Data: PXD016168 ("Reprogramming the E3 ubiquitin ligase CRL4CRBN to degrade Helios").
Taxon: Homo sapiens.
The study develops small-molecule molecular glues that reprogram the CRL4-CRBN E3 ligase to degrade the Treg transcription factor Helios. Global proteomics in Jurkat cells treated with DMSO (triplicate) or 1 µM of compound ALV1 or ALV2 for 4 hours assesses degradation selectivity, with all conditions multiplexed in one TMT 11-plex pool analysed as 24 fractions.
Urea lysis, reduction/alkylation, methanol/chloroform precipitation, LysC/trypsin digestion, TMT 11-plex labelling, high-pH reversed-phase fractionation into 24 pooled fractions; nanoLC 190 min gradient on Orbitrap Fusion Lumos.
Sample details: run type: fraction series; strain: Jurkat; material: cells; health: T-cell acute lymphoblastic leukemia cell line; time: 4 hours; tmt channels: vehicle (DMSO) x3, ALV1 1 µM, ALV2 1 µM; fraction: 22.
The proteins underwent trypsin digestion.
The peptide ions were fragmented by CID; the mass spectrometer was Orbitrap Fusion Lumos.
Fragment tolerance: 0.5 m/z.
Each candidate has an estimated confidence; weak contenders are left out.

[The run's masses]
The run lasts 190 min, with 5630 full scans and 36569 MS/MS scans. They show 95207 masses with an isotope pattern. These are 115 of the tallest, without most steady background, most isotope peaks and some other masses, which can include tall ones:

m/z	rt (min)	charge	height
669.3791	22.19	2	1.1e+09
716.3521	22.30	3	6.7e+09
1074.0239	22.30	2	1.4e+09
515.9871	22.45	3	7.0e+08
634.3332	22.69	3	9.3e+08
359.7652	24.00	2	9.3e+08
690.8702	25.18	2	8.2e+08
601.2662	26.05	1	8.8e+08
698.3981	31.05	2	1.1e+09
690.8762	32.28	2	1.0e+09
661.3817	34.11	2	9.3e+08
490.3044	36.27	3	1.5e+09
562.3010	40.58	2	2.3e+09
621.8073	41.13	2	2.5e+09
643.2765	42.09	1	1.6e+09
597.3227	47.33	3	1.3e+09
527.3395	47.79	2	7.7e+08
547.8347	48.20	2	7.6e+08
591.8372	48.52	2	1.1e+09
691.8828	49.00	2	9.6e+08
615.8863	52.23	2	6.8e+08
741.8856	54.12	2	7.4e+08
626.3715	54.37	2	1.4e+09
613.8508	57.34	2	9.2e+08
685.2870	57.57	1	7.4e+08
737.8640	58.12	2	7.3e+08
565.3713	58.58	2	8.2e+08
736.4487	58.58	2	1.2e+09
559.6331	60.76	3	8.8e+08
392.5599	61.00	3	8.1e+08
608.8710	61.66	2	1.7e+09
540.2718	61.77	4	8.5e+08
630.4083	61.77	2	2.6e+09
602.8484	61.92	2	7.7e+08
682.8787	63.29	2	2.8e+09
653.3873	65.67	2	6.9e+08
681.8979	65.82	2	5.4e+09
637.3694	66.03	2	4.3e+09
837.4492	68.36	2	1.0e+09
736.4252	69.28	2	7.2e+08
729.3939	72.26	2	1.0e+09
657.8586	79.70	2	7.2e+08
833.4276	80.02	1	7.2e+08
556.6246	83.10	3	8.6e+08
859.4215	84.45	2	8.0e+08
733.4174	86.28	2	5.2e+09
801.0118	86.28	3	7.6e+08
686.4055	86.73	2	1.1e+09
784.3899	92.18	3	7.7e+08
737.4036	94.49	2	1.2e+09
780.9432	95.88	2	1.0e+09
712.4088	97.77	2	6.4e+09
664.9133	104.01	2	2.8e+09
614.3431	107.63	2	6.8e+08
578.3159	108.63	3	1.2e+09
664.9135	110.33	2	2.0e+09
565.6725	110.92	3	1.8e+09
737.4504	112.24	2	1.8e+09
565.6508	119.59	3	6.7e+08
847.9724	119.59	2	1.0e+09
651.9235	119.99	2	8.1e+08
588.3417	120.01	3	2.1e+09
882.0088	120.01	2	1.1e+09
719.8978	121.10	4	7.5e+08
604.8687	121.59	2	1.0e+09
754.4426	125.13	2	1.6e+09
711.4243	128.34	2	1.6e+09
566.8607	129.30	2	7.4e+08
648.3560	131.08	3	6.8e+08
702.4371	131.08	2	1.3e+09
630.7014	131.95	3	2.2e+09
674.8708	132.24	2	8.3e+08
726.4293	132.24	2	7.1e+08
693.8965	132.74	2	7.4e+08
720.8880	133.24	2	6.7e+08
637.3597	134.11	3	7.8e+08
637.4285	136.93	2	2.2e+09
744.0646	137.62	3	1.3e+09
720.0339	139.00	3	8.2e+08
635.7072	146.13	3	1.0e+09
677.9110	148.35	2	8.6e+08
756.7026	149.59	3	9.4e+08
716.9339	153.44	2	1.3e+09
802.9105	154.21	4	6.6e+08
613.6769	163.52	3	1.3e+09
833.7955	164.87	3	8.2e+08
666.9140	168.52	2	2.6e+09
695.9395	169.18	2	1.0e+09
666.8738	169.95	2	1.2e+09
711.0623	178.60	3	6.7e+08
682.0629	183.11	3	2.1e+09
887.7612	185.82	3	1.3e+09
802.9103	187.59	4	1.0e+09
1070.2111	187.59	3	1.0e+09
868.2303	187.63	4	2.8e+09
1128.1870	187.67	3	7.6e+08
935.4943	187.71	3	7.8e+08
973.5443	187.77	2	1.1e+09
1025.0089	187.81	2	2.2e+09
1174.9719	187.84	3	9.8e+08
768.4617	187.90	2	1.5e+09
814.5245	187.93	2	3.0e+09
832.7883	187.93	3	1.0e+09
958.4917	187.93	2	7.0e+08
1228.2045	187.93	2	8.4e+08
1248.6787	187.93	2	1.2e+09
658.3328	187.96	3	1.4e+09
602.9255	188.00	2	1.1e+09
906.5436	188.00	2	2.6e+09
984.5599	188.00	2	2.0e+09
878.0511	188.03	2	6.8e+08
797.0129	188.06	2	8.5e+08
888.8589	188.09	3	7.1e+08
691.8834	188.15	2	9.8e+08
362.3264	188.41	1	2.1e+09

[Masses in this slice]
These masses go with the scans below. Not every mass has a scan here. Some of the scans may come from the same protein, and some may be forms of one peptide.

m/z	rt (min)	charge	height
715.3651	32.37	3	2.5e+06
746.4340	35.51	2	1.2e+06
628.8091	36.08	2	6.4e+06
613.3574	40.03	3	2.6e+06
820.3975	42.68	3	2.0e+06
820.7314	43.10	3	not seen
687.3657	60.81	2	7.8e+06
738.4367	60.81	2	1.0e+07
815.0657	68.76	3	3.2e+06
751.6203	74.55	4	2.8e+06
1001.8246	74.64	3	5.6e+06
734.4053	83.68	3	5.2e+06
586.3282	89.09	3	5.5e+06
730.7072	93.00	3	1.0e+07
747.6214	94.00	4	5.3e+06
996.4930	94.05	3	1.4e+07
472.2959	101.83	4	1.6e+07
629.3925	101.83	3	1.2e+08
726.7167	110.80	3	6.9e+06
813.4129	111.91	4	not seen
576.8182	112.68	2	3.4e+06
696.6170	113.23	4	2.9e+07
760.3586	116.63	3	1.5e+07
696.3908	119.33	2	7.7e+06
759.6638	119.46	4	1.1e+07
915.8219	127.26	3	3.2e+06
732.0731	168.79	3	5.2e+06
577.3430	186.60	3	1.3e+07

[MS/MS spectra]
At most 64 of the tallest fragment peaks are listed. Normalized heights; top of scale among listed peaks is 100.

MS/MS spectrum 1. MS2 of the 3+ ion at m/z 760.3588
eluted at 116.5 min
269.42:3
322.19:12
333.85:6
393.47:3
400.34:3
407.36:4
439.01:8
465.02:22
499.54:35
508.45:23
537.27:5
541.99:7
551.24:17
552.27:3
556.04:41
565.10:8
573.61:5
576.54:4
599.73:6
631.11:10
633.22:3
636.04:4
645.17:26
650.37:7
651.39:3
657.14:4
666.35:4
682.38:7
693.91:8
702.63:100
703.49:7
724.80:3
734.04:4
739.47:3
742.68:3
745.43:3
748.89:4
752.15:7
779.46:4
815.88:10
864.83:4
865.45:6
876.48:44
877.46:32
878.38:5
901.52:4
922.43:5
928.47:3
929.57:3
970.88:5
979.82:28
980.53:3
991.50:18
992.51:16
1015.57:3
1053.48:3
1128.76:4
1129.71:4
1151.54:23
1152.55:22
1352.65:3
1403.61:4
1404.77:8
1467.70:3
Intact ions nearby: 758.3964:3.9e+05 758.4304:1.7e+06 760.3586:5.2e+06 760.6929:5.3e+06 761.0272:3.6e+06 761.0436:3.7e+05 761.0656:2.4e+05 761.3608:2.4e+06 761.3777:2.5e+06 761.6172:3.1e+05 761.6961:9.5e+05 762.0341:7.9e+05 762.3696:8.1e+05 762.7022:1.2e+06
Annotated peaks:
- 322.19: y2
- 333.85: b4(2+)
- 400.34: b2
- 407.36: b5(2+)
- 465.02: b6(2+)
- 499.54: b7-H2O(2+)
- 508.45: b7(2+)
- 537.27: b3
- 551.24: y4
- 552.27: y4+i
- 556.04: b8-H2O(2+)
- 565.10: b8(2+)
- 645.17: b9(2+)
- 650.37: y5
- 651.39: y5+i
- 666.35: b4
- 702.63: b10(2+)
- 734.04: y12(2+)
- 779.46: y6
- 876.48: y7
- 877.46: y7+i
- 928.47: b6
- 979.82: b15(2+)
- 991.50: y8
- 1015.57: b7
- 1128.76: b8
- 1129.71: b8+i
- 1151.54: y9
- 1403.61: b10
ID: [TMT6plex]-GLHEFDSLC[Carbamidomethyl]DPEVNDFR (confidence 0.99)
From: Phosphatidylinositol 4,5-bisphosphate 3-kinase catalytic subunit delta isoform (PIK3CD, O00329)

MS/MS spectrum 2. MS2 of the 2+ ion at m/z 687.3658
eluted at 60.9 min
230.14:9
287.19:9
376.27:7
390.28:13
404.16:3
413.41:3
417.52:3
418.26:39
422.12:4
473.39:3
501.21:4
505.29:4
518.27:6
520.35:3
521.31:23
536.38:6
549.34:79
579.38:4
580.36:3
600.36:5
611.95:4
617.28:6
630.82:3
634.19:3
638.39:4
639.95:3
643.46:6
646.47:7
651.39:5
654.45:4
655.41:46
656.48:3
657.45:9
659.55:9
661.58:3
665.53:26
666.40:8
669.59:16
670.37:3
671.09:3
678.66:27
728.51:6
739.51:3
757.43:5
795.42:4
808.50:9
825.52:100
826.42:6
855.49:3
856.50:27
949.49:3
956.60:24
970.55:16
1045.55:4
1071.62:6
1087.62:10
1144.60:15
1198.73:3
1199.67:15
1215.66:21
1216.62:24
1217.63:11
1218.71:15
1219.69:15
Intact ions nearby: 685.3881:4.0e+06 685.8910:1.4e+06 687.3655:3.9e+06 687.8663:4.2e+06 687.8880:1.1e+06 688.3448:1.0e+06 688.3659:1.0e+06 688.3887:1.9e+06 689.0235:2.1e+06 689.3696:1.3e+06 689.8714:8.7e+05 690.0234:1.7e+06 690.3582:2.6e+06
Annotated peaks:
- 287.19: b1
- 390.28: a2
- 413.41: y7(2+)
- 418.26: b2
- 501.21: y4-NH3
- 518.27: y4
- 521.31: a3
- 549.34: b3
- 646.47: b4
- 678.66: precursor-H2O(2+)
- 728.51: y6
- 808.50: y7-NH3
- 825.52: y7
- 826.42: y7+i
- 856.50: b6
- 956.60: y8
- 970.55: b7
- 1071.62: b8
- 1087.62: y9
- 1199.67: b9
ID: [TMT6plex]-GMMPPLNTQR (confidence 0.99)
From: Isoform RSRFC4 of Myocyte-specific enhancer factor 2A (MEF2A, Q02078-3)

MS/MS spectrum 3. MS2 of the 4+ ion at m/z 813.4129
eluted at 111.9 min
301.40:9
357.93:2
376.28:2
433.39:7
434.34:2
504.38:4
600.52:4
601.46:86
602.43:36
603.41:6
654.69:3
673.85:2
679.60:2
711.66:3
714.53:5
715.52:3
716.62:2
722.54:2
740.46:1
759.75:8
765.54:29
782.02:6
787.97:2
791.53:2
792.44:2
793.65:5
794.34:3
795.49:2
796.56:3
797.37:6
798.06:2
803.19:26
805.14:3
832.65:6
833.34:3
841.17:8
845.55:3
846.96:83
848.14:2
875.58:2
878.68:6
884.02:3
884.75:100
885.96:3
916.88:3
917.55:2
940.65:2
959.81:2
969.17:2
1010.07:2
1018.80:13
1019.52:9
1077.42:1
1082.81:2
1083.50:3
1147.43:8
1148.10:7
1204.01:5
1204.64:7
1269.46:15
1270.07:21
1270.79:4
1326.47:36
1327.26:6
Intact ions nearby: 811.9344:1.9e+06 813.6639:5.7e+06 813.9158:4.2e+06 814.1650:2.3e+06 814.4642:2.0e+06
Annotated peaks:
- 301.40: y4(2+)
- 376.28: y1
- 433.39: y2
- 434.34: y2+i
- 504.38: y3
- 601.46: y4
- 602.43: y4+i
- 714.53: y5
- 715.52: y5+i
- 845.55: y6
- 1018.80: b19(2+)
- 1269.46: b23(2+)
ID: [TMT6plex]-GGPPGQFHDNAN[Deamidated]GGQNGTVQEIMIPAGK[TMT6plex] (confidence 0.55); or [TMT6plex]-GGPPGQFHDN[Deamidated]ANGGQNGTVQEIMIPAGK[TMT6plex] (confidence 0.20); or [TMT6plex]-GGPPGQFHDNANGGQN[Deamidated]GTVQEIMIPAGK[TMT6plex] (confidence 0.15); or [TMT6plex]-GGPPGQ[Deamidated]FHDNANGGQNGTVQEIMIPAGK[TMT6plex] (confidence 0.10)
From: Far upstream element-binding protein 2 (KHSRP, Q92945)

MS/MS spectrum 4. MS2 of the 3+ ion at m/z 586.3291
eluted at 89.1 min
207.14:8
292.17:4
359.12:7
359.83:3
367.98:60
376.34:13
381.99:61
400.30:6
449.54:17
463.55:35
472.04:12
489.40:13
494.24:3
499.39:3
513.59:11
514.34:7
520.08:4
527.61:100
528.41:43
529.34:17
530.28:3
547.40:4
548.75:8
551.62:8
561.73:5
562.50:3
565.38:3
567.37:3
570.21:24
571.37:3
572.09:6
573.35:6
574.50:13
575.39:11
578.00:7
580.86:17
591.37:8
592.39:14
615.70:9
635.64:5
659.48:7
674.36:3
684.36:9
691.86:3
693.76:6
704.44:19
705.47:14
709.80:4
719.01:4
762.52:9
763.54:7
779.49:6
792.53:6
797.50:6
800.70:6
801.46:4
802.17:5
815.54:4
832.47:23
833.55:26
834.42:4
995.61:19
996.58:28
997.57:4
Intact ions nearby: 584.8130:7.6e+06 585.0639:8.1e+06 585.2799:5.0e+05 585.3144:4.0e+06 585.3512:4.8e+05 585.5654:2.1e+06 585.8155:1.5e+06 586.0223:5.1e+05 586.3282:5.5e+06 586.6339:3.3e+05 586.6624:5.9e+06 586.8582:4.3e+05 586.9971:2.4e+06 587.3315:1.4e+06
Annotated peaks:
- 376.34: y3-NH3
- 381.99: b5(2+)
- 400.30: b2
- 463.55: b6(2+)
- 489.40: y8-H2O(2+)
- 494.24: y4
- 527.61: b7(2+)
- 573.35: y5-H2O
- 591.37: y5
- 615.70: y10(2+)
- 704.44: y6
- 762.52: b5
- 815.54: y7-NH3
- 832.47: y7
- 995.61: y8
ID: [TMT6plex]-AVQPHYQLPTAFR (confidence 0.99)
From: Xaa-Arg dipeptidase (PM20D2, Q8IYS1)

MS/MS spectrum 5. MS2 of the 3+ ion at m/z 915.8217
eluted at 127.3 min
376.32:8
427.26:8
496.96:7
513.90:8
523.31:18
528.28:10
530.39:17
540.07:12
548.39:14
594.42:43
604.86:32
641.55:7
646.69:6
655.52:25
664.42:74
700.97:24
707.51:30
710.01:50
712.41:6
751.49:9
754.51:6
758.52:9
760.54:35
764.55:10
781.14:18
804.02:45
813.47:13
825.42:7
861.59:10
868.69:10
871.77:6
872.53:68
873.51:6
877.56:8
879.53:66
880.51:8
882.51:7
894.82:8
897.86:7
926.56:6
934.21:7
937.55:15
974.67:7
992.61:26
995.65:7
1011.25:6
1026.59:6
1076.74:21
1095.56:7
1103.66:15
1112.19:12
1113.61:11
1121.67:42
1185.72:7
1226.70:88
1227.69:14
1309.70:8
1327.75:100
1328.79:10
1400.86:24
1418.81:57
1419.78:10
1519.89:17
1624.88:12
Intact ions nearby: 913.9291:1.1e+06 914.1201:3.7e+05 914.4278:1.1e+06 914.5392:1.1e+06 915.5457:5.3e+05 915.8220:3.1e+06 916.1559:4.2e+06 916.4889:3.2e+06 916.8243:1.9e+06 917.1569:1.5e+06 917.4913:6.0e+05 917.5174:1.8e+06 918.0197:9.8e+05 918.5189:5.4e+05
Annotated peaks:
- 376.32: y1
- 496.96: y7(2+)
- 513.90: b8(2+)
- 523.31: y2
- 530.39: b3
- 594.42: y3
- 655.52: b11-H2O(2+)
- 664.42: b11(2+)
- 700.97: y11-H2O(2+)
- 707.51: y4
- 710.01: y11(2+)
- 751.49: y12-H2O(2+)
- 754.51: b13-H2O(2+)
- 758.52: b5
- 760.54: y12(2+)
- 764.55: y5
- 804.02: b14-H2O(2+)
- 861.59: y6-H2O
- 868.69: b15-H2O(2+)
- 872.53: b6
- 873.51: b6+i
- 877.56: b15(2+)
- 879.53: y6
- 880.51: y6+i
- 934.21: b16(2+)
- 937.55: y16(2+)
- 974.67: y7-H2O
- 992.61: y7
- 1011.25: b18-H2O(2+)
- 1026.59: b8
- 1076.74: b19(2+)
- 1095.56: b9-H2O
- 1112.19: b20(2+)
- 1113.61: b9
- 1121.67: y8
- 1185.72: b21(2+)
- 1226.70: b10
- 1227.69: b10+i
- 1309.70: b11-H2O
- 1327.75: b11
- 1328.79: b11+i
- 1400.86: y11-H2O
- 1418.81: y11
- 1419.78: y11+i
- 1519.89: y12
- 1624.88: b14
ID: [TMT6plex]-SNVNNNPGSITPTVELN[Deamidated]GLAM[Oxidation]K[TMT6plex] (confidence 0.99)
From: Double-stranded RNA-binding protein Staufen homolog 2 (STAU2, Q9NUL3)

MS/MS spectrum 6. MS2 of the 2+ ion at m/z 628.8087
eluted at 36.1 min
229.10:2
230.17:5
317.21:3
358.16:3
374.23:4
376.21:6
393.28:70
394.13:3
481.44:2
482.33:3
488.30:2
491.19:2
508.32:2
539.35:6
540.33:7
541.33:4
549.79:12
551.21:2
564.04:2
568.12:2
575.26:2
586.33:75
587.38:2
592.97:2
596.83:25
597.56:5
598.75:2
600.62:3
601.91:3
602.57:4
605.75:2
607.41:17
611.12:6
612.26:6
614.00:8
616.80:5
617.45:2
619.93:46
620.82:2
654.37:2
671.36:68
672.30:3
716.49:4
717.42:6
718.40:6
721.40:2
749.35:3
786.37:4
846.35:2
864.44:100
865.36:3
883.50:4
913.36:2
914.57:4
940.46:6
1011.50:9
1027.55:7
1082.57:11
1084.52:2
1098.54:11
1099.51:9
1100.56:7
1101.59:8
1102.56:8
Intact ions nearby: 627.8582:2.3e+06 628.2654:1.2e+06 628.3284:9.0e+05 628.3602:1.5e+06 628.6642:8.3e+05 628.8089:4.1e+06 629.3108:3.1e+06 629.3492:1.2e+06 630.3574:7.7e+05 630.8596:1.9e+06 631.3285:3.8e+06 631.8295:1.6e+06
Annotated peaks:
- 317.21: b1
- 374.23: b2
- 376.21: y3-NH3
- 393.28: y3
- 394.13: y3+i
- 586.33: b4
- 587.38: b4+i
- 619.93: precursor-H2O(2+)
- 671.36: y5
- 672.30: y5+i
- 721.40: a5
- 749.35: b5
- 786.37: y6
- 864.44: b6
- 883.50: y7
- 940.46: y8
- 1011.50: b7
- 1082.57: b8
ID: [TMT6plex]-SGPDYDFAR (confidence 0.99)
From: Required for excision 1-B domain-containing protein (REX1BD, Q96EN9)

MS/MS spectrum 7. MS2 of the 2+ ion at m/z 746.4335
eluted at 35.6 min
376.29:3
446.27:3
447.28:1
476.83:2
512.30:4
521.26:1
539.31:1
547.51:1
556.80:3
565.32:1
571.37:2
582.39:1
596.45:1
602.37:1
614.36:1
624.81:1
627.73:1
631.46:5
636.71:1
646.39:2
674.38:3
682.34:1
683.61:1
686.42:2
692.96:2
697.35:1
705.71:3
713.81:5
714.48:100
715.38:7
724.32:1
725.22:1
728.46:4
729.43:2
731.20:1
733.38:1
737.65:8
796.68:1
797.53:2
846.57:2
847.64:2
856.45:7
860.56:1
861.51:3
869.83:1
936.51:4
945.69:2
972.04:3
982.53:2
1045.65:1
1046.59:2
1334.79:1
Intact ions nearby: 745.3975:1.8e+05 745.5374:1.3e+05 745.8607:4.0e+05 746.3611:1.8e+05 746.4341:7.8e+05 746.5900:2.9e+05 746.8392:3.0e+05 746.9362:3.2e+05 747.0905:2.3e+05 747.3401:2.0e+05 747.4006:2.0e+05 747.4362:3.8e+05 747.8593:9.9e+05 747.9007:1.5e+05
Annotated peaks:
- 376.29: y1
- 631.46: y4
- 728.46: y5-NH3
- 737.65: precursor-H2O(2+)
- 846.57: y6
- 861.51: b6
ID: [TMT6plex]-GM[Oxidation]IVTNPGTK[TMT6plex] (confidence 0.65); or another sequence or form (confidence 0.35)
From: Ribonuclease 3 (DROSHA, Q9NRR4), if the peptide is right

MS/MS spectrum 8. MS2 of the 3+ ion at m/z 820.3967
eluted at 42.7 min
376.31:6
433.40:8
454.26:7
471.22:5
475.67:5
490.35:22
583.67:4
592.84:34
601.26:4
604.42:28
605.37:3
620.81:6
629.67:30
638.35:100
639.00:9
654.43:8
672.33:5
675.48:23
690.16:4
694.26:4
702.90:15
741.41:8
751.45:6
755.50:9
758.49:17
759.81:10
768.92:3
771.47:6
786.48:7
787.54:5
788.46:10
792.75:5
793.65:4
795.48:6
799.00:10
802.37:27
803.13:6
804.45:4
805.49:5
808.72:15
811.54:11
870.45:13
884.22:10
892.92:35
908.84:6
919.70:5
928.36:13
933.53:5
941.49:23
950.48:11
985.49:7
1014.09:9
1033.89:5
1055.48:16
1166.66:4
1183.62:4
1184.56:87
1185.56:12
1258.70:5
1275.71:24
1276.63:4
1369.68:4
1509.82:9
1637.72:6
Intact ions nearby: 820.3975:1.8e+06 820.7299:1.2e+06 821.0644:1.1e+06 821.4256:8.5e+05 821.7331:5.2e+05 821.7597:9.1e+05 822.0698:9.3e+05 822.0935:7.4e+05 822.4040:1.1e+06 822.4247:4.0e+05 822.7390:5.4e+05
Annotated peaks:
- 433.40: y2
- 490.35: y3
- 592.84: b9(2+)
- 604.42: y4
- 605.37: y4+i
- 638.35: y10(2+)
- 654.43: b4
- 675.48: y5
- 702.90: y11(2+)
- 741.41: b5
- 755.50: b12(2+)
- 759.81: y12(2+)
- 786.48: y13-H2O(2+)
- 795.48: y13(2+)
- 804.45: y6-H2O
- 805.49: y6-NH3
- 870.45: b6
- 884.22: b14-H2O(2+)
- 892.92: b14(2+)
- 928.36: b15(2+)
- 933.53: y7-NH3
- 941.49: b7
- 950.48: y7
- 1014.09: b17(2+)
- 1055.48: b8
- 1184.56: b9
- 1185.56: b9+i
- 1258.70: y10-NH3
- 1275.71: y10
- 1276.63: y10+i
- 1509.82: b12
- 1637.72: b13
ID: [TMT6plex]-SSSYSEANEPDLQM[Oxidation]ANGGK[TMT6plex] (confidence 0.99)
From: Disabled homolog 2-interacting protein (DAB2IP, Q5VWQ8)

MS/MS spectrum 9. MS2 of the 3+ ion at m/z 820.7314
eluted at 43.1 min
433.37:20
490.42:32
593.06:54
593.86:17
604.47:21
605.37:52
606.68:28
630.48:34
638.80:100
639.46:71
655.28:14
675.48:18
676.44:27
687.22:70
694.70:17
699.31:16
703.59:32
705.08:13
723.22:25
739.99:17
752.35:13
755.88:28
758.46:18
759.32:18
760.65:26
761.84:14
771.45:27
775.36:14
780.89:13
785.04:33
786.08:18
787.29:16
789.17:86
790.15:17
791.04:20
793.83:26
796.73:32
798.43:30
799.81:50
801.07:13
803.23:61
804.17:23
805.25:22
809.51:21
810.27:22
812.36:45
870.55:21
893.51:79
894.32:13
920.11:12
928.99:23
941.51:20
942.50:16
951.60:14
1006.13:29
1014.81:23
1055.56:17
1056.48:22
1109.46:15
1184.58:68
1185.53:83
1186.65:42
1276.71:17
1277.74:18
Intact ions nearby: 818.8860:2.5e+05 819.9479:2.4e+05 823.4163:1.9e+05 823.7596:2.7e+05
Annotated peaks:
- 433.37: y2
- 490.42: y3
- 593.06: b9(2+)
- 604.47: y4
- 638.80: y10(2+)
- 675.48: y5
- 699.31: b11(2+)
- 755.88: b12(2+)
- 760.65: y12(2+)
- 870.55: b6
- 893.51: b14(2+)
- 920.11: b15-H2O(2+)
- 928.99: b15(2+)
- 941.51: b7
- 1014.81: b17(2+)
- 1056.48: b8
- 1185.53: b9
- 1186.65: b9+i
ID: [TMT6plex]-SSSYSEAN[Deamidated]EPDLQM[Oxidation]ANGGK[TMT6plex] (confidence 0.35); or [TMT6plex]-SSSYSEANEPDLQM[Oxidation]AN[Deamidated]GGK[TMT6plex] (confidence 0.20); or [TMT6plex]-SSSYSEANEPDLQ[Deamidated]M[Oxidation]ANGGK[TMT6plex] (confidence 0.15); or [TMT6plex]-SSSYSEANEPDLQM[Oxidation]ANGGK[TMT6plex] with an M+1 precursor (confidence 0.10); or another sequence or form (confidence 0.20)
From: Disabled homolog 2-interacting protein (DAB2IP, Q5VWQ8), if the peptide is right

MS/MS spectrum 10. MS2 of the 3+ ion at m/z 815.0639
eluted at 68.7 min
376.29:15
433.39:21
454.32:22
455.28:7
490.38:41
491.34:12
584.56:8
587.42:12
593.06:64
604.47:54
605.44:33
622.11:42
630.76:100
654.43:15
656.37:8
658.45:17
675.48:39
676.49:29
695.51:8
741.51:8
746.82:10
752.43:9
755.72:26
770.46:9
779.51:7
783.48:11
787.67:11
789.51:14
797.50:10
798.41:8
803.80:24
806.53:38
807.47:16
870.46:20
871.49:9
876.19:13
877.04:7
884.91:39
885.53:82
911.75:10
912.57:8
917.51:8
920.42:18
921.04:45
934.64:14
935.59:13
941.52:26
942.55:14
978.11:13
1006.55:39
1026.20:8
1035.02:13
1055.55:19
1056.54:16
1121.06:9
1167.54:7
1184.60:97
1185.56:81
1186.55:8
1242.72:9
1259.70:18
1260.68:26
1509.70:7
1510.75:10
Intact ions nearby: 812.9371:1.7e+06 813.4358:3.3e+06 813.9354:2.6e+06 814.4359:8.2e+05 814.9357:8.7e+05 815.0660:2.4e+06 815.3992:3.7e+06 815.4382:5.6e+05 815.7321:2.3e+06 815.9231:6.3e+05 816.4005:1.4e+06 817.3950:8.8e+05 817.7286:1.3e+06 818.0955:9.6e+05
Compared with scan 8, this peptide measures about 16.00 Da lighter. Shared peaks include scan 8's b9, b9(2+), b12, b12(2+), y2, y3, y4 and y5. Moved by the same mass, divided by the ion's charge: scan 8's b14(2+) to 884.91, b15(2+) to 920.42, y7 to 934.64, y10 to 1259.70, y10(2+) to 630.76.
Annotated peaks:
- 376.29: y1 or a2
- 433.39: y2
- 490.38: y3
- 587.42: y4-NH3
- 593.06: b9(2+)
- 604.47: y4
- 630.76: y10(2+)
- 654.43: b4
- 658.45: y5-NH3
- 675.48: y5
- 741.51: b5
- 755.72: b12(2+)
- 787.67: y13(2+)
- 789.51: y6-NH3
- 806.53: y6
- 807.47: y6+i
- 870.46: b6
- 871.49: b6+i
- 876.19: b14-H2O(2+)
- 884.91: b14(2+)
- 917.51: y7-NH3
- 920.42: b15(2+)
- 934.64: y7
- 941.52: b7
- 942.55: b7+i
- 1055.55: b8
- 1056.54: b8+i
- 1167.54: b9-NH3
- 1184.60: b9
- 1185.56: b9+i
- 1242.72: y10-NH3
- 1259.70: y10
- 1509.70: b12
ID: [TMT6plex]-SSSYSEANEPDLQMANGGK[TMT6plex] (confidence 0.99)
From: Disabled homolog 2-interacting protein (DAB2IP, Q5VWQ8)

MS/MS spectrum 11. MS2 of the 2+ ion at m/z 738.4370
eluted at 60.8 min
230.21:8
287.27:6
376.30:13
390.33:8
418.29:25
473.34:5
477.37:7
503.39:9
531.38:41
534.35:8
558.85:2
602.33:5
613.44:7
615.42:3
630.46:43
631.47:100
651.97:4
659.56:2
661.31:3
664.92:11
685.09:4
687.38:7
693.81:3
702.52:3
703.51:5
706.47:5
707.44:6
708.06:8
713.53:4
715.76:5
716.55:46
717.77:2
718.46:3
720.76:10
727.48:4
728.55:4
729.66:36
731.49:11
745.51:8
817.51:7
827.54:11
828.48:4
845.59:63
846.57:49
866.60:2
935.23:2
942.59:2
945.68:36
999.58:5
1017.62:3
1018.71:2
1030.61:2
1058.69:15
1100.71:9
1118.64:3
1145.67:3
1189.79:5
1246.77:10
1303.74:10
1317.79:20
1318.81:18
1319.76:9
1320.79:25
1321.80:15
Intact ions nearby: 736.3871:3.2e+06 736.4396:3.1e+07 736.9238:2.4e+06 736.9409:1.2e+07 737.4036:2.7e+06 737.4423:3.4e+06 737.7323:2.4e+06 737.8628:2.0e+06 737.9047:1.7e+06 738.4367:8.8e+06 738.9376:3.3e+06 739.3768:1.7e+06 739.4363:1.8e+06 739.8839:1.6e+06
Annotated peaks:
- 287.27: b1
- 376.30: y1
- 390.33: a2
- 418.29: b2
- 473.34: y7(2+)
- 477.37: y2
- 503.39: a3
- 531.38: b3
- 534.35: y3
- 630.46: b4
- 631.47: y4
- 703.51: a5
- 713.53: b5-H2O
- 727.48: y5-H2O
- 729.66: precursor-H2O(2+)
- 731.49: b5
- 745.51: y5
- 817.51: a6
- 827.54: b6-H2O
- 845.59: b6
- 846.57: y6
- 942.59: b7
- 945.68: y7
- 999.58: b8
- 1058.69: y8
- 1100.71: b9
- 1189.79: y9
ID: [TMT6plex]-GMIVTNPGTK[TMT6plex] (confidence 0.99)
From: Ribonuclease 3 (DROSHA, Q9NRR4)

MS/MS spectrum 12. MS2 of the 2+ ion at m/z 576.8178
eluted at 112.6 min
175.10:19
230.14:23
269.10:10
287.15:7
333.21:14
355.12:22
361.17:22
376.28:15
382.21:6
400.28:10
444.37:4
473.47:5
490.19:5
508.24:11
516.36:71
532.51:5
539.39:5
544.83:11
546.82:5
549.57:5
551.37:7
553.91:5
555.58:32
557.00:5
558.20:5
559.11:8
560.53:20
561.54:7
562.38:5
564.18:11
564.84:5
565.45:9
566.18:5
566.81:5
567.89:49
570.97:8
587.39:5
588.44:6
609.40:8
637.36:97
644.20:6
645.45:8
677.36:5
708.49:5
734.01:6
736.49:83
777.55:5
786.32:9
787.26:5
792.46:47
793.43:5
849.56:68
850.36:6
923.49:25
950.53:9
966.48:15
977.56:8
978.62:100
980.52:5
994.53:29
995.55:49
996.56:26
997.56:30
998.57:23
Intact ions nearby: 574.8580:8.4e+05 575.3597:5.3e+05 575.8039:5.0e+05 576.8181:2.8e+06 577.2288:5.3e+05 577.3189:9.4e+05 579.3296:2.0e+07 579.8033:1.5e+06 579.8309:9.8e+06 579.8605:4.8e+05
Annotated peaks:
- 175.10: y1
- 287.15: y2-NH3
- 333.21: a1
- 361.17: b1
- 400.28: y3-NH3
- 490.19: b2-H2O
- 508.24: b2
- 516.36: y4
- 567.89: precursor-H2O(2+)
- 609.40: a3
- 637.36: b3
- 645.45: y5
- 708.49: a4
- 736.49: b4
- 792.46: y6
- 793.43: y6+i
- 849.56: b5
- 950.53: a6
- 978.62: b6
ID: [TMT6plex]-MFEVLER (confidence 0.99)
From: Protein polybromo-1 (PBRM1, Q86U86)

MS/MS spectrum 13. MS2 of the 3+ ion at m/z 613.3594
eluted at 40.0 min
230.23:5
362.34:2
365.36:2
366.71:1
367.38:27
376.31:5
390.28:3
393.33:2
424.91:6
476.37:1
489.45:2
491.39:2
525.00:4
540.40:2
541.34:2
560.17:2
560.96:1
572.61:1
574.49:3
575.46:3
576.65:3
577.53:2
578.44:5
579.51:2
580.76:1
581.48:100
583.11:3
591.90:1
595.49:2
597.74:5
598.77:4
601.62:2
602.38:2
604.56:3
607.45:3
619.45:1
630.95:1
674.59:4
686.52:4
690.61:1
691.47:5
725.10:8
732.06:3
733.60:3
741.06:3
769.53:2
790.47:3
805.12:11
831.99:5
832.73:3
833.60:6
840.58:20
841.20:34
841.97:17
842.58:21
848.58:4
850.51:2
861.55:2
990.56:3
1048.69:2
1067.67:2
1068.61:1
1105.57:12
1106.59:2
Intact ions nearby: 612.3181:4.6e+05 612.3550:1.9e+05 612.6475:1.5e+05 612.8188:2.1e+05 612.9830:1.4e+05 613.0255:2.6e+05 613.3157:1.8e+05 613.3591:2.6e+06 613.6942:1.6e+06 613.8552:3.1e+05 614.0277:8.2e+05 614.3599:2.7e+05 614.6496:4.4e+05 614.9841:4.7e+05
Annotated peaks:
- 367.38: y2(2+)
- 376.31: y1
- 390.28: b1
- 424.91: y3(2+)
- 489.45: y4(2+)
- 525.00: y5(2+)
- 574.49: y6(2+)
- 578.44: b3
- 579.51: b3+i
- 674.59: y8(2+)
- 691.47: b4
- 725.10: y9(2+)
- 732.06: b9(2+)
- 733.60: y2
- 790.47: b5
- 848.58: y3
- 861.55: b6
- 990.56: b7
- 1048.69: y5
- 1105.57: b8
- 1106.59: b8+i
ID: [TMT6plex]-C[Carbamidomethyl]TSIVAEDK[TMT6plex]K[TMT6plex] (confidence 0.99)
From: Acid ceramidase (ASAH1, Q13510)

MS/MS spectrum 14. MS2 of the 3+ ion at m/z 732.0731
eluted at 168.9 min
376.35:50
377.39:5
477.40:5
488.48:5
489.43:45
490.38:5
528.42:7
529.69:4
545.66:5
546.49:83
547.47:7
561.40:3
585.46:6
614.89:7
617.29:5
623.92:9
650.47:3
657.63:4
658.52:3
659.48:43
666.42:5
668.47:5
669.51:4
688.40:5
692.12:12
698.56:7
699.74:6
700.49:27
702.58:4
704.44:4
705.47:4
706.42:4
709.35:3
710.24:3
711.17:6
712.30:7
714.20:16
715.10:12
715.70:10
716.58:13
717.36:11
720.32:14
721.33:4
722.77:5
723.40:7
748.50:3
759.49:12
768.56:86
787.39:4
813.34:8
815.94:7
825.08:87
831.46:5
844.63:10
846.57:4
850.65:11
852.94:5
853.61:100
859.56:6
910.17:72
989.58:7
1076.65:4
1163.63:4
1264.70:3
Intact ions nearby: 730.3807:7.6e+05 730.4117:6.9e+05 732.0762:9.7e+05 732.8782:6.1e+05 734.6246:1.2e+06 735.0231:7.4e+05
Annotated peaks:
- 376.35: y1
- 377.39: y1+i
- 489.43: y2
- 490.38: y2+i
- 528.42: y3-H2O
- 546.49: y3
- 547.47: y3+i
- 585.46: b3
- 623.92: b10-H2O(2+)
- 659.48: y4
- 668.47: b11(2+)
- 698.56: b4-H2O
- 716.58: b4
- 759.49: b13-H2O(2+)
- 768.56: b13(2+)
- 825.08: b14(2+)
- 831.46: b5
- 844.63: b15-H2O(2+)
- 853.61: b15(2+)
- 859.56: y6
- 910.17: b16(2+)
- 989.58: b7
- 1076.65: b8
- 1163.63: b9
- 1264.70: b10
ID: [TMT6plex]-ELLMN[Deamidated]GTSSTAEAIGLK[TMT6plex] (confidence 0.98)
From: Double-stranded RNA-binding protein Staufen homolog 2 (STAU2, Q9NUL3)

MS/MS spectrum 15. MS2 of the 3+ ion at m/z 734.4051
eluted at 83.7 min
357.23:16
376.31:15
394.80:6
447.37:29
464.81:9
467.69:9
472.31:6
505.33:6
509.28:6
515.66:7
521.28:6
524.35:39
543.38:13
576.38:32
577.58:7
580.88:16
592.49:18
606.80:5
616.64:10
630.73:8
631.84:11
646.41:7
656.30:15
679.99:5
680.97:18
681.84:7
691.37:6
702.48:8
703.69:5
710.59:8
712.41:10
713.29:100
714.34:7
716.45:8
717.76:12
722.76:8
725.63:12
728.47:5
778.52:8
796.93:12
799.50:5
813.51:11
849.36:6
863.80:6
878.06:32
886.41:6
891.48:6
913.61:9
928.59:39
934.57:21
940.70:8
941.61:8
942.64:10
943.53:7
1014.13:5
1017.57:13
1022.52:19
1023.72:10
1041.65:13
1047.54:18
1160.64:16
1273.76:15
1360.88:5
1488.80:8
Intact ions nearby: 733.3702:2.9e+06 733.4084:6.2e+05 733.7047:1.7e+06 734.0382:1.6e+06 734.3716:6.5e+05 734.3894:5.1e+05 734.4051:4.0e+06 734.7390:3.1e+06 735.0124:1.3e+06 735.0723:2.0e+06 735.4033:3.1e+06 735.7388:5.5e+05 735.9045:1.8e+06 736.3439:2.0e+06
Annotated peaks:
- 357.23: y4(2+)
- 376.31: y1
- 447.37: y2
- 464.81: y6(2+)
- 472.31: b2
- 521.28: y7(2+)
- 524.35: b7(2+)
- 576.38: y3
- 580.88: b8(2+)
- 646.41: b4
- 680.97: b10(2+)
- 713.29: y4
- 714.34: y4+i
- 728.47: precursor-H2O(3+)
- 778.52: y11(2+)
- 878.06: b13(2+)
- 928.59: y6
- 934.57: b6
- 1041.65: y7
- 1047.54: b7
- 1160.64: b8
- 1273.76: b9
- 1360.88: b10
- 1488.80: b11
ID: [TMT6plex]-ELSSC[Carbamidomethyl]QLLISQHEAK[TMT6plex] (confidence 0.99)
From: Kinesin heavy chain isoform 5A (KIF5A, Q12840)

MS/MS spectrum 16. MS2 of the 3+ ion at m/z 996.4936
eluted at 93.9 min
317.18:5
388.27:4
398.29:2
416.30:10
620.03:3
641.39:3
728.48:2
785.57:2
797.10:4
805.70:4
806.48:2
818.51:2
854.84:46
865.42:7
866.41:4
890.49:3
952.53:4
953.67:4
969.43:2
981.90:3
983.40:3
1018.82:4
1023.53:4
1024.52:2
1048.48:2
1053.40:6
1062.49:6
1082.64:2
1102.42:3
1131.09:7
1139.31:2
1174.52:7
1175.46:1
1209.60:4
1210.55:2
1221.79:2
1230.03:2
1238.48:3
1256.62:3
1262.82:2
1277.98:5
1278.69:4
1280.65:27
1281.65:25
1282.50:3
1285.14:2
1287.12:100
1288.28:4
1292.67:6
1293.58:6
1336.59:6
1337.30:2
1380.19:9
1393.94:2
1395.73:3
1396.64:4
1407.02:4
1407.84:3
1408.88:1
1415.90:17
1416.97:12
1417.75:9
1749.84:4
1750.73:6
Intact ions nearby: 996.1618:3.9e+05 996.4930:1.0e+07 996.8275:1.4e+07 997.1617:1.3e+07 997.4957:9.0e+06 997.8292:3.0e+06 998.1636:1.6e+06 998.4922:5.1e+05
Annotated peaks:
- 317.18: b1
- 388.27: a2
- 416.30: b2
- 620.03: b10(2+)
- 641.39: b4
- 728.48: b5
- 785.57: b6
- 797.10: b13(2+)
- 854.84: b14(2+)
- 865.42: y9
- 866.41: y9+i
- 952.53: y10
- 953.67: y18(2+)
- 1018.82: b17(2+)
- 1023.53: y11
- 1024.52: y11+i
- 1082.64: b9
- 1209.60: y12
- 1210.55: y12+i
- 1221.79: b10-NH3
- 1280.65: y13
- 1281.65: y13+i
- 1395.73: y14
- 1749.84: y17
ID: [TMT6plex]-SVPQSGPTVRPQEDAWASPGAYGMGGR (confidence 0.99)
From: BAG family molecular chaperone regulator 4 (BAG4, O95429)

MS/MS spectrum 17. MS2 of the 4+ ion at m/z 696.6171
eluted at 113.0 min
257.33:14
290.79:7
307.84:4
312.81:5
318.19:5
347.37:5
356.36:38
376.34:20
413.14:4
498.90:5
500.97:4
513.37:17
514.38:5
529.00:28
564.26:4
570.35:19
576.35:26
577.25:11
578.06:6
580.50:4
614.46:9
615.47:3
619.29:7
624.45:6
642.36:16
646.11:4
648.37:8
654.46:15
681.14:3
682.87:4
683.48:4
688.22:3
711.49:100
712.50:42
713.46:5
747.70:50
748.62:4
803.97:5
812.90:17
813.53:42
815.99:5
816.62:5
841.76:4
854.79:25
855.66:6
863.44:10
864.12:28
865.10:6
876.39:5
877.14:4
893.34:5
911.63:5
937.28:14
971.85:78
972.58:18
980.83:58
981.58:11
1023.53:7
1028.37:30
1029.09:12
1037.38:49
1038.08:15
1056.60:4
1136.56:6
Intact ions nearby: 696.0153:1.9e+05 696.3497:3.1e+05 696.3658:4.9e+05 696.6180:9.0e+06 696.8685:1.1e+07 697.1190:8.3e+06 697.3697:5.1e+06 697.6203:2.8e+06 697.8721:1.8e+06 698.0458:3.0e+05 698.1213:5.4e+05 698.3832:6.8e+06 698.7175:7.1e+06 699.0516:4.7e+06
Annotated peaks:
- 257.33: y2(2+)
- 307.84: y3(2+)
- 356.36: y4(2+)
- 376.34: y1
- 513.37: y2
- 529.00: b8(2+)
- 580.50: y8(2+)
- 614.46: y3
- 615.47: y3+i
- 624.45: b4-H2O
- 642.36: b4
- 654.46: b11(2+)
- 682.87: b12(2+)
- 711.49: y4
- 712.50: y4+i
- 747.70: b13(2+)
- 812.90: b14(2+)
- 813.53: b6
- 815.99: y13(2+)
- 863.44: b15(2+)
- 911.63: y6
- 937.28: b16(2+)
- 980.83: b17(2+)
- 1037.38: b18(2+)
- 1056.60: b8
ID: [TMT6plex]-GR[Methyl]GQGNWGPPGGEMTFSIPTHK[TMT6plex] (confidence 0.85); or another sequence or form (confidence 0.15)
From: Far upstream element-binding protein 2 (KHSRP, Q92945)

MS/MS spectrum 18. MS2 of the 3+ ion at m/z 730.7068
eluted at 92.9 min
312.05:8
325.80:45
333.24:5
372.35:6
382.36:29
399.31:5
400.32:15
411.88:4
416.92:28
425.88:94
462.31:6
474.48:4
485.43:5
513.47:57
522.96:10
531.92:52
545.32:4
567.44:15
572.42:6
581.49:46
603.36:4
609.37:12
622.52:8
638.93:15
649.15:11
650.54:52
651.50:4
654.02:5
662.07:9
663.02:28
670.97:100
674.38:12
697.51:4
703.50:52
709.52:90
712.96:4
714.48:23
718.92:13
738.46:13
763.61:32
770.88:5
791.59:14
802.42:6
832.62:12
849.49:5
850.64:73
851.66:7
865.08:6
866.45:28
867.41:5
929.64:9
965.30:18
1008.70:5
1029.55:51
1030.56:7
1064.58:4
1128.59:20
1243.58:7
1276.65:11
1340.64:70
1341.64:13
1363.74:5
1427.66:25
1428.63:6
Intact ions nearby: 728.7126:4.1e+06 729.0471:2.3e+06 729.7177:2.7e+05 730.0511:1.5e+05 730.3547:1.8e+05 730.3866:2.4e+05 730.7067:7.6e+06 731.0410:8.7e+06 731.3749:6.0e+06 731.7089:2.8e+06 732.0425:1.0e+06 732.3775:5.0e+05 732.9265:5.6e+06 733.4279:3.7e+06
Annotated peaks:
- 325.80: b4(2+)
- 333.24: y3
- 372.35: a2
- 382.36: b2-H2O or b5(2+)
- 400.32: b2
- 425.88: b6(2+)
- 462.31: y4
- 474.48: b7(2+)
- 485.43: a3
- 513.47: b3
- 522.96: b8-H2O(2+)
- 531.92: b8(2+)
- 572.42: b9-H2O(2+)
- 581.49: b9(2+)
- 609.37: y5
- 650.54: b4
- 651.50: b4+i
- 654.02: b10-H2O(2+)
- 662.07: y11-H2O(2+)
- 663.02: b10(2+)
- 670.97: y11(2+)
- 714.48: y12(2+)
- 738.46: y6
- 763.61: b5
- 770.88: y13(2+)
- 791.59: b12(2+)
- 832.62: b6-H2O
- 849.49: y7-NH3
- 850.64: b6
- 851.66: b6+i
- 865.08: b13(2+)
- 866.45: y7
- 867.41: y7+i
- 929.64: b14(2+) or b7-H2O
- 965.30: b15(2+)
- 1008.70: b16(2+)
- 1029.55: y8
- 1030.56: y8+i
- 1128.59: y9
- 1243.58: y10
- 1340.64: y11
- 1341.64: y11+i
- 1427.66: y12
- 1428.63: y12+i
ID: [TMT6plex]-GILHLSPDVYQEM[Oxidation]EASR (confidence 0.99)
From: Double-stranded RNA-binding protein Staufen homolog 2 (STAU2, Q9NUL3)

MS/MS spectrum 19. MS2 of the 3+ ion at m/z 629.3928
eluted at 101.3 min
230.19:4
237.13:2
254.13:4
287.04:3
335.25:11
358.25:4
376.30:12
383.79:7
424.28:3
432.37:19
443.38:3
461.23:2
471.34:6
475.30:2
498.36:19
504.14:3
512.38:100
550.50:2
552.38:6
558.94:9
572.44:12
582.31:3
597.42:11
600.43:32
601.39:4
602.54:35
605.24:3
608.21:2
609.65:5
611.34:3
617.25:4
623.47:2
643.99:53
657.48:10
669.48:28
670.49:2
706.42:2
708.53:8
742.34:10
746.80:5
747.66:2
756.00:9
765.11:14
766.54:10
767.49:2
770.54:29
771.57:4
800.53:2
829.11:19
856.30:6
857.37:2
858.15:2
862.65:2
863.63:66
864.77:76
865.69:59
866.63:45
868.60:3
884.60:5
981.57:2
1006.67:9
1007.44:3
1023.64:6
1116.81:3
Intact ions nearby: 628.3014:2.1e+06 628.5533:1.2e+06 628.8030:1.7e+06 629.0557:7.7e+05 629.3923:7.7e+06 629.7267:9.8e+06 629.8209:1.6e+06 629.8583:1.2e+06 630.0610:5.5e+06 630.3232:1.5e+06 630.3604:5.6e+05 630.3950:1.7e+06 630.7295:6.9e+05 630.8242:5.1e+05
Annotated peaks:
- 335.25: y4(2+)
- 358.25: b2
- 376.30: y1
- 383.79: y5(2+)
- 432.37: y6(2+)
- 443.38: a3
- 471.34: b3
- 475.30: y2
- 512.38: b8(2+)
- 558.94: y8(2+)
- 572.44: y3
- 582.31: b4-H2O
- 600.43: b4
- 601.39: b4+i
- 609.65: b10(2+)
- 643.99: y10(2+)
- 657.48: b5
- 669.48: y4
- 670.49: y4+i
- 708.53: y11(2+)
- 756.00: b13(2+) or y12-H2O(2+)
- 765.11: y12(2+)
- 766.54: y5
- 767.49: y5+i
- 770.54: b6
- 771.57: b6+i
- 800.53: y13(2+)
- 863.63: y6
- 1006.67: b8-NH3
- 1023.64: b8
- 1116.81: y8
ID: [TMT6plex]-GALEGLPRPPPPVK[TMT6plex] (confidence 0.99)
From: Xaa-Arg dipeptidase (PM20D2, Q8IYS1)

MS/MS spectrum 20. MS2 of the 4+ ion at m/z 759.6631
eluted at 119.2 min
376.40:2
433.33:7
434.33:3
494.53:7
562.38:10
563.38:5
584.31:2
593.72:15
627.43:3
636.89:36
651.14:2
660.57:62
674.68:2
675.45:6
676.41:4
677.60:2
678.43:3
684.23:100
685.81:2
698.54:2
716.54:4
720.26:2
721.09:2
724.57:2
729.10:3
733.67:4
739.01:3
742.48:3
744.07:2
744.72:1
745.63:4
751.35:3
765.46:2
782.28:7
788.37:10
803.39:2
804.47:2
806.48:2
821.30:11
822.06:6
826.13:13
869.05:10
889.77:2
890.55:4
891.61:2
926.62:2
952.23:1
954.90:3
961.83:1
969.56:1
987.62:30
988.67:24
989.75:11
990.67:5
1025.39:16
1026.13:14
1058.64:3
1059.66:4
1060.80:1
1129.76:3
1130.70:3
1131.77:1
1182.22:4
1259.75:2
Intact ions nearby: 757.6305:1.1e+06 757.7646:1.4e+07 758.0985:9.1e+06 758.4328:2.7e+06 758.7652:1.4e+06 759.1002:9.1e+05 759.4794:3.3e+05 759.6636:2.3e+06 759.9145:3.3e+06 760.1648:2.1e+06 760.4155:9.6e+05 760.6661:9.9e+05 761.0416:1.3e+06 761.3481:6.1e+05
Annotated peaks:
- 433.33: y2
- 434.33: y2+i
- 562.38: y3
- 563.38: y3+i
- 584.31: a3
- 593.72: b14(3+)
- 675.45: y4
- 698.54: y11(2+)
- 729.10: b11(2+)
- 821.30: b13(2+)
- 890.55: y6
- 891.61: y6+i
- 987.62: y7
- 1025.39: b17(2+)
- 1058.64: y8
- 1129.76: y9
- 1130.70: y9+i
ID: [TMT6plex]-ERPQPVQAFSSALHEAAPSQLEGK[TMT6plex] (confidence 0.99)
From: Uncharacterized protein C1orf198 (C1orf198, Q9H425)

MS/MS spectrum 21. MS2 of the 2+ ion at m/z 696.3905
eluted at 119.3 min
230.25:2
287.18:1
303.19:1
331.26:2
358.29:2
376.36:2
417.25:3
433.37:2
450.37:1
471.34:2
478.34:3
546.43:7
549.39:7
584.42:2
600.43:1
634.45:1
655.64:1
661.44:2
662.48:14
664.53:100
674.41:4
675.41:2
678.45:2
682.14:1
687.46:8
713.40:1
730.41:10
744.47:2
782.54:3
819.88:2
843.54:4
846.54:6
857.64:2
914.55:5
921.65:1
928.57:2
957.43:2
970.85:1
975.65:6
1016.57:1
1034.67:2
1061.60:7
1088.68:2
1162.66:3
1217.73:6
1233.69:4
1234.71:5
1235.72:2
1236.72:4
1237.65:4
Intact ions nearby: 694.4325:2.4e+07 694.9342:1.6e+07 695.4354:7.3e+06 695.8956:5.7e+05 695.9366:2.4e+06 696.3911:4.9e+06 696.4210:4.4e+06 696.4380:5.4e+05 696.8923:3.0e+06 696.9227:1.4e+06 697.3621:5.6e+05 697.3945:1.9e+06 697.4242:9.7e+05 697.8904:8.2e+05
Annotated peaks:
- 331.26: b1
- 417.25: y3
- 478.34: b2
- 546.43: y4
- 549.39: b3
- 662.48: b4
- 687.46: precursor-H2O(2+)
- 730.41: y6
- 843.54: y7
- 846.54: b6
- 914.55: y8
- 975.65: b7
- 1061.60: y9
- 1088.68: b8
- 1217.73: b9
ID: [TMT6plex]-TFALPSELER (confidence 0.99)
From: Cullin-1 (CUL1, Q13616)

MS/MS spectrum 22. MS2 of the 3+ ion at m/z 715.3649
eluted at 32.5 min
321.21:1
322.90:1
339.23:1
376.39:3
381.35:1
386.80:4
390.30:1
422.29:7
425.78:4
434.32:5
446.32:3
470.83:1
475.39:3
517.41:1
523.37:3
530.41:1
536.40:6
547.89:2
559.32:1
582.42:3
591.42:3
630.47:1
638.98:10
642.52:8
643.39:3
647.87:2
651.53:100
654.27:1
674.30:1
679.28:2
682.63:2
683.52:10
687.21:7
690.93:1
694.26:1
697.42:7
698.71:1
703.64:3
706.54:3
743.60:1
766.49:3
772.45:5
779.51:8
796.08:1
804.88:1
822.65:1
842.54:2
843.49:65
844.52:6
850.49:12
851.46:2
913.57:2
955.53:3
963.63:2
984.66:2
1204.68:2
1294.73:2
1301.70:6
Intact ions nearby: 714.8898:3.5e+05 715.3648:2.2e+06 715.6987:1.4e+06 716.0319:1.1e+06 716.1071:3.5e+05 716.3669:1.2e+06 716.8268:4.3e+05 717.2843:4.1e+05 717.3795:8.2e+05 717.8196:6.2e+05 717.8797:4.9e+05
Annotated peaks:
- 376.39: y1
- 425.78: y5(2+)
- 536.40: y2
- 547.89: b9(2+)
- 582.42: b10-H2O(2+)
- 591.42: b10(2+)
- 638.98: b11-H2O(2+)
- 642.52: y10-H2O(2+)
- 651.53: y10(2+) or y3
- 683.52: b12(2+)
- 687.21: y11(2+)
- 772.45: b5
- 779.51: y4
- 843.49: b6
- 844.52: b6+i
- 850.49: y5
- 851.46: y5+i
- 913.57: y15-H2O(2+)
- 1204.68: y9
- 1294.73: b11
- 1301.70: y10
ID: [TMT6plex]-ADNNQAPPGSIAQDC[Carbamidomethyl]K[TMT6plex] (confidence 0.99)
From: Double-stranded RNA-binding protein Staufen homolog 2 (STAU2, Q9NUL3)

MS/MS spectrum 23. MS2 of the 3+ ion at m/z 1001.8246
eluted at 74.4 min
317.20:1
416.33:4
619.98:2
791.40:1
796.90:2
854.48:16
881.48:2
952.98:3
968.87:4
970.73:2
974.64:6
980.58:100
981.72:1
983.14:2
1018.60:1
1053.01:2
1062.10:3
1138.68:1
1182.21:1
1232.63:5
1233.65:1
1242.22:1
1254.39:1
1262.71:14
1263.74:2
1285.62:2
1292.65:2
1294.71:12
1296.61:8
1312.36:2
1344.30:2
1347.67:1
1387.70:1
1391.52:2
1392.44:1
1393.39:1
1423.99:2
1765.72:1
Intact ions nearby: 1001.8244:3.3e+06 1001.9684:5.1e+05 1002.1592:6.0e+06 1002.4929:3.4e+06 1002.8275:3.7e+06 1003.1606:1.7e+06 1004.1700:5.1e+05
Against scan 16, the neutral mass is about 15.99 Da heavier. Shared peaks include scan 16's b2 and b14(2+). Shifted by that mass: scan 16's y9 to 881.48, y13 to 1296.61.
Annotated peaks:
- 416.33: b2
- 854.48: b14(2+)
- 881.48: y9
- 1294.71: y25(2+)
- 1296.61: y13
ID: [TMT6plex]-SVPQSGPTVRPQEDAWASPGAYGM[Oxidation]GGR (confidence 0.90)
From: BAG family molecular chaperone regulator 4 (BAG4, O95429)

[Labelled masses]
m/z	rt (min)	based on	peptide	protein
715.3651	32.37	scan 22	[TMT6plex]-ADNNQAPPGSIAQDC[Carbamidomethyl]K[TMT6plex]	STAU2
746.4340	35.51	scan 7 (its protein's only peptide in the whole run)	[TMT6plex]-GM[Oxidation]IVTNPGTK[TMT6plex] (uncertain)	DROSHA, if the peptide is right (rests on one peptide)
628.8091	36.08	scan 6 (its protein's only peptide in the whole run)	[TMT6plex]-SGPDYDFAR	REX1BD (rests on one peptide)
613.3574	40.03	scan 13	[TMT6plex]-C[Carbamidomethyl]TSIVAEDK[TMT6plex]K[TMT6plex]	ASAH1
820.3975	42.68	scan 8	[TMT6plex]-SSSYSEANEPDLQM[Oxidation]ANGGK[TMT6plex]	DAB2IP
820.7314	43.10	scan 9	[TMT6plex]-SSSYSEAN[Deamidated]EPDLQM[Oxidation]ANGGK[TMT6plex] (only a guess)	DAB2IP, if the peptide is right
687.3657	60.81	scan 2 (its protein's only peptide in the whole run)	[TMT6plex]-GMMPPLNTQR	MEF2A (rests on one peptide)
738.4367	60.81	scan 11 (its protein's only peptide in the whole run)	[TMT6plex]-GMIVTNPGTK[TMT6plex]	DROSHA (rests on one peptide)
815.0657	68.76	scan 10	[TMT6plex]-SSSYSEANEPDLQMANGGK[TMT6plex]	DAB2IP
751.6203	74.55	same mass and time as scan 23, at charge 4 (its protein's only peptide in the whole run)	[TMT6plex]-SVPQSGPTVRPQEDAWASPGAYGM[Oxidation]GGR	BAG4 (rests on one peptide)
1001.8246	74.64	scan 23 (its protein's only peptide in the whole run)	[TMT6plex]-SVPQSGPTVRPQEDAWASPGAYGM[Oxidation]GGR	BAG4 (rests on one peptide)
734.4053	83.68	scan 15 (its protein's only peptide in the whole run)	[TMT6plex]-ELSSC[Carbamidomethyl]QLLISQHEAK[TMT6plex]	KIF5A (rests on one peptide)
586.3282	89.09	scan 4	[TMT6plex]-AVQPHYQLPTAFR	PM20D2
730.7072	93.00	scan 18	[TMT6plex]-GILHLSPDVYQEM[Oxidation]EASR	STAU2
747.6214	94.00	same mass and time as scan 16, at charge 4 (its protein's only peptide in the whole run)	[TMT6plex]-SVPQSGPTVRPQEDAWASPGAYGMGGR	BAG4 (rests on one peptide)
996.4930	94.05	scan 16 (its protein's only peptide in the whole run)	[TMT6plex]-SVPQSGPTVRPQEDAWASPGAYGMGGR	BAG4 (rests on one peptide)
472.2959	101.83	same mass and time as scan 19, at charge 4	[TMT6plex]-GALEGLPRPPPPVK[TMT6plex]	PM20D2
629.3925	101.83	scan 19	[TMT6plex]-GALEGLPRPPPPVK[TMT6plex]	PM20D2
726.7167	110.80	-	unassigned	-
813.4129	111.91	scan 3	[TMT6plex]-GGPPGQFHDNAN[Deamidated]GGQNGTVQEIMIPAGK[TMT6plex] (site uncertain)	KHSRP
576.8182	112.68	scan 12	[TMT6plex]-MFEVLER	PBRM1
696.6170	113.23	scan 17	[TMT6plex]-GR[Methyl]GQGNWGPPGGEMTFSIPTHK[TMT6plex]	KHSRP
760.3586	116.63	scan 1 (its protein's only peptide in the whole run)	[TMT6plex]-GLHEFDSLC[Carbamidomethyl]DPEVNDFR	PIK3CD (rests on one peptide)
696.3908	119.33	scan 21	[TMT6plex]-TFALPSELER	CUL1
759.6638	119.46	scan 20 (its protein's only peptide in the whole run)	[TMT6plex]-ERPQPVQAFSSALHEAAPSQLEGK[TMT6plex]	C1orf198 (rests on one peptide)
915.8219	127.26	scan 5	[TMT6plex]-SNVNNNPGSITPTVELN[Deamidated]GLAM[Oxidation]K[TMT6plex]	STAU2
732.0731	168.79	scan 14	[TMT6plex]-ELLMN[Deamidated]GTSSTAEAIGLK[TMT6plex]	STAU2
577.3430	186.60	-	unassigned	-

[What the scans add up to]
- Scans 3 and 17: 2 peptides of Far upstream element-binding protein 2 (KHSRP, Q92945). These scans cover residues 217-244 and 414-435 of its 711 residues.
- Scans 4 and 19: 2 peptides of Xaa-Arg dipeptidase (PM20D2, Q8IYS1). These scans cover residues 76-88 and 142-155 of its 436 residues.
- Scans 5, 14, 18 and 22: 4 peptides of Double-stranded RNA-binding protein Staufen homolog 2 (STAU2, Q9NUL3). These scans cover residues 85-106, 411-427, 467-483 and 549-564 of its 570 residues.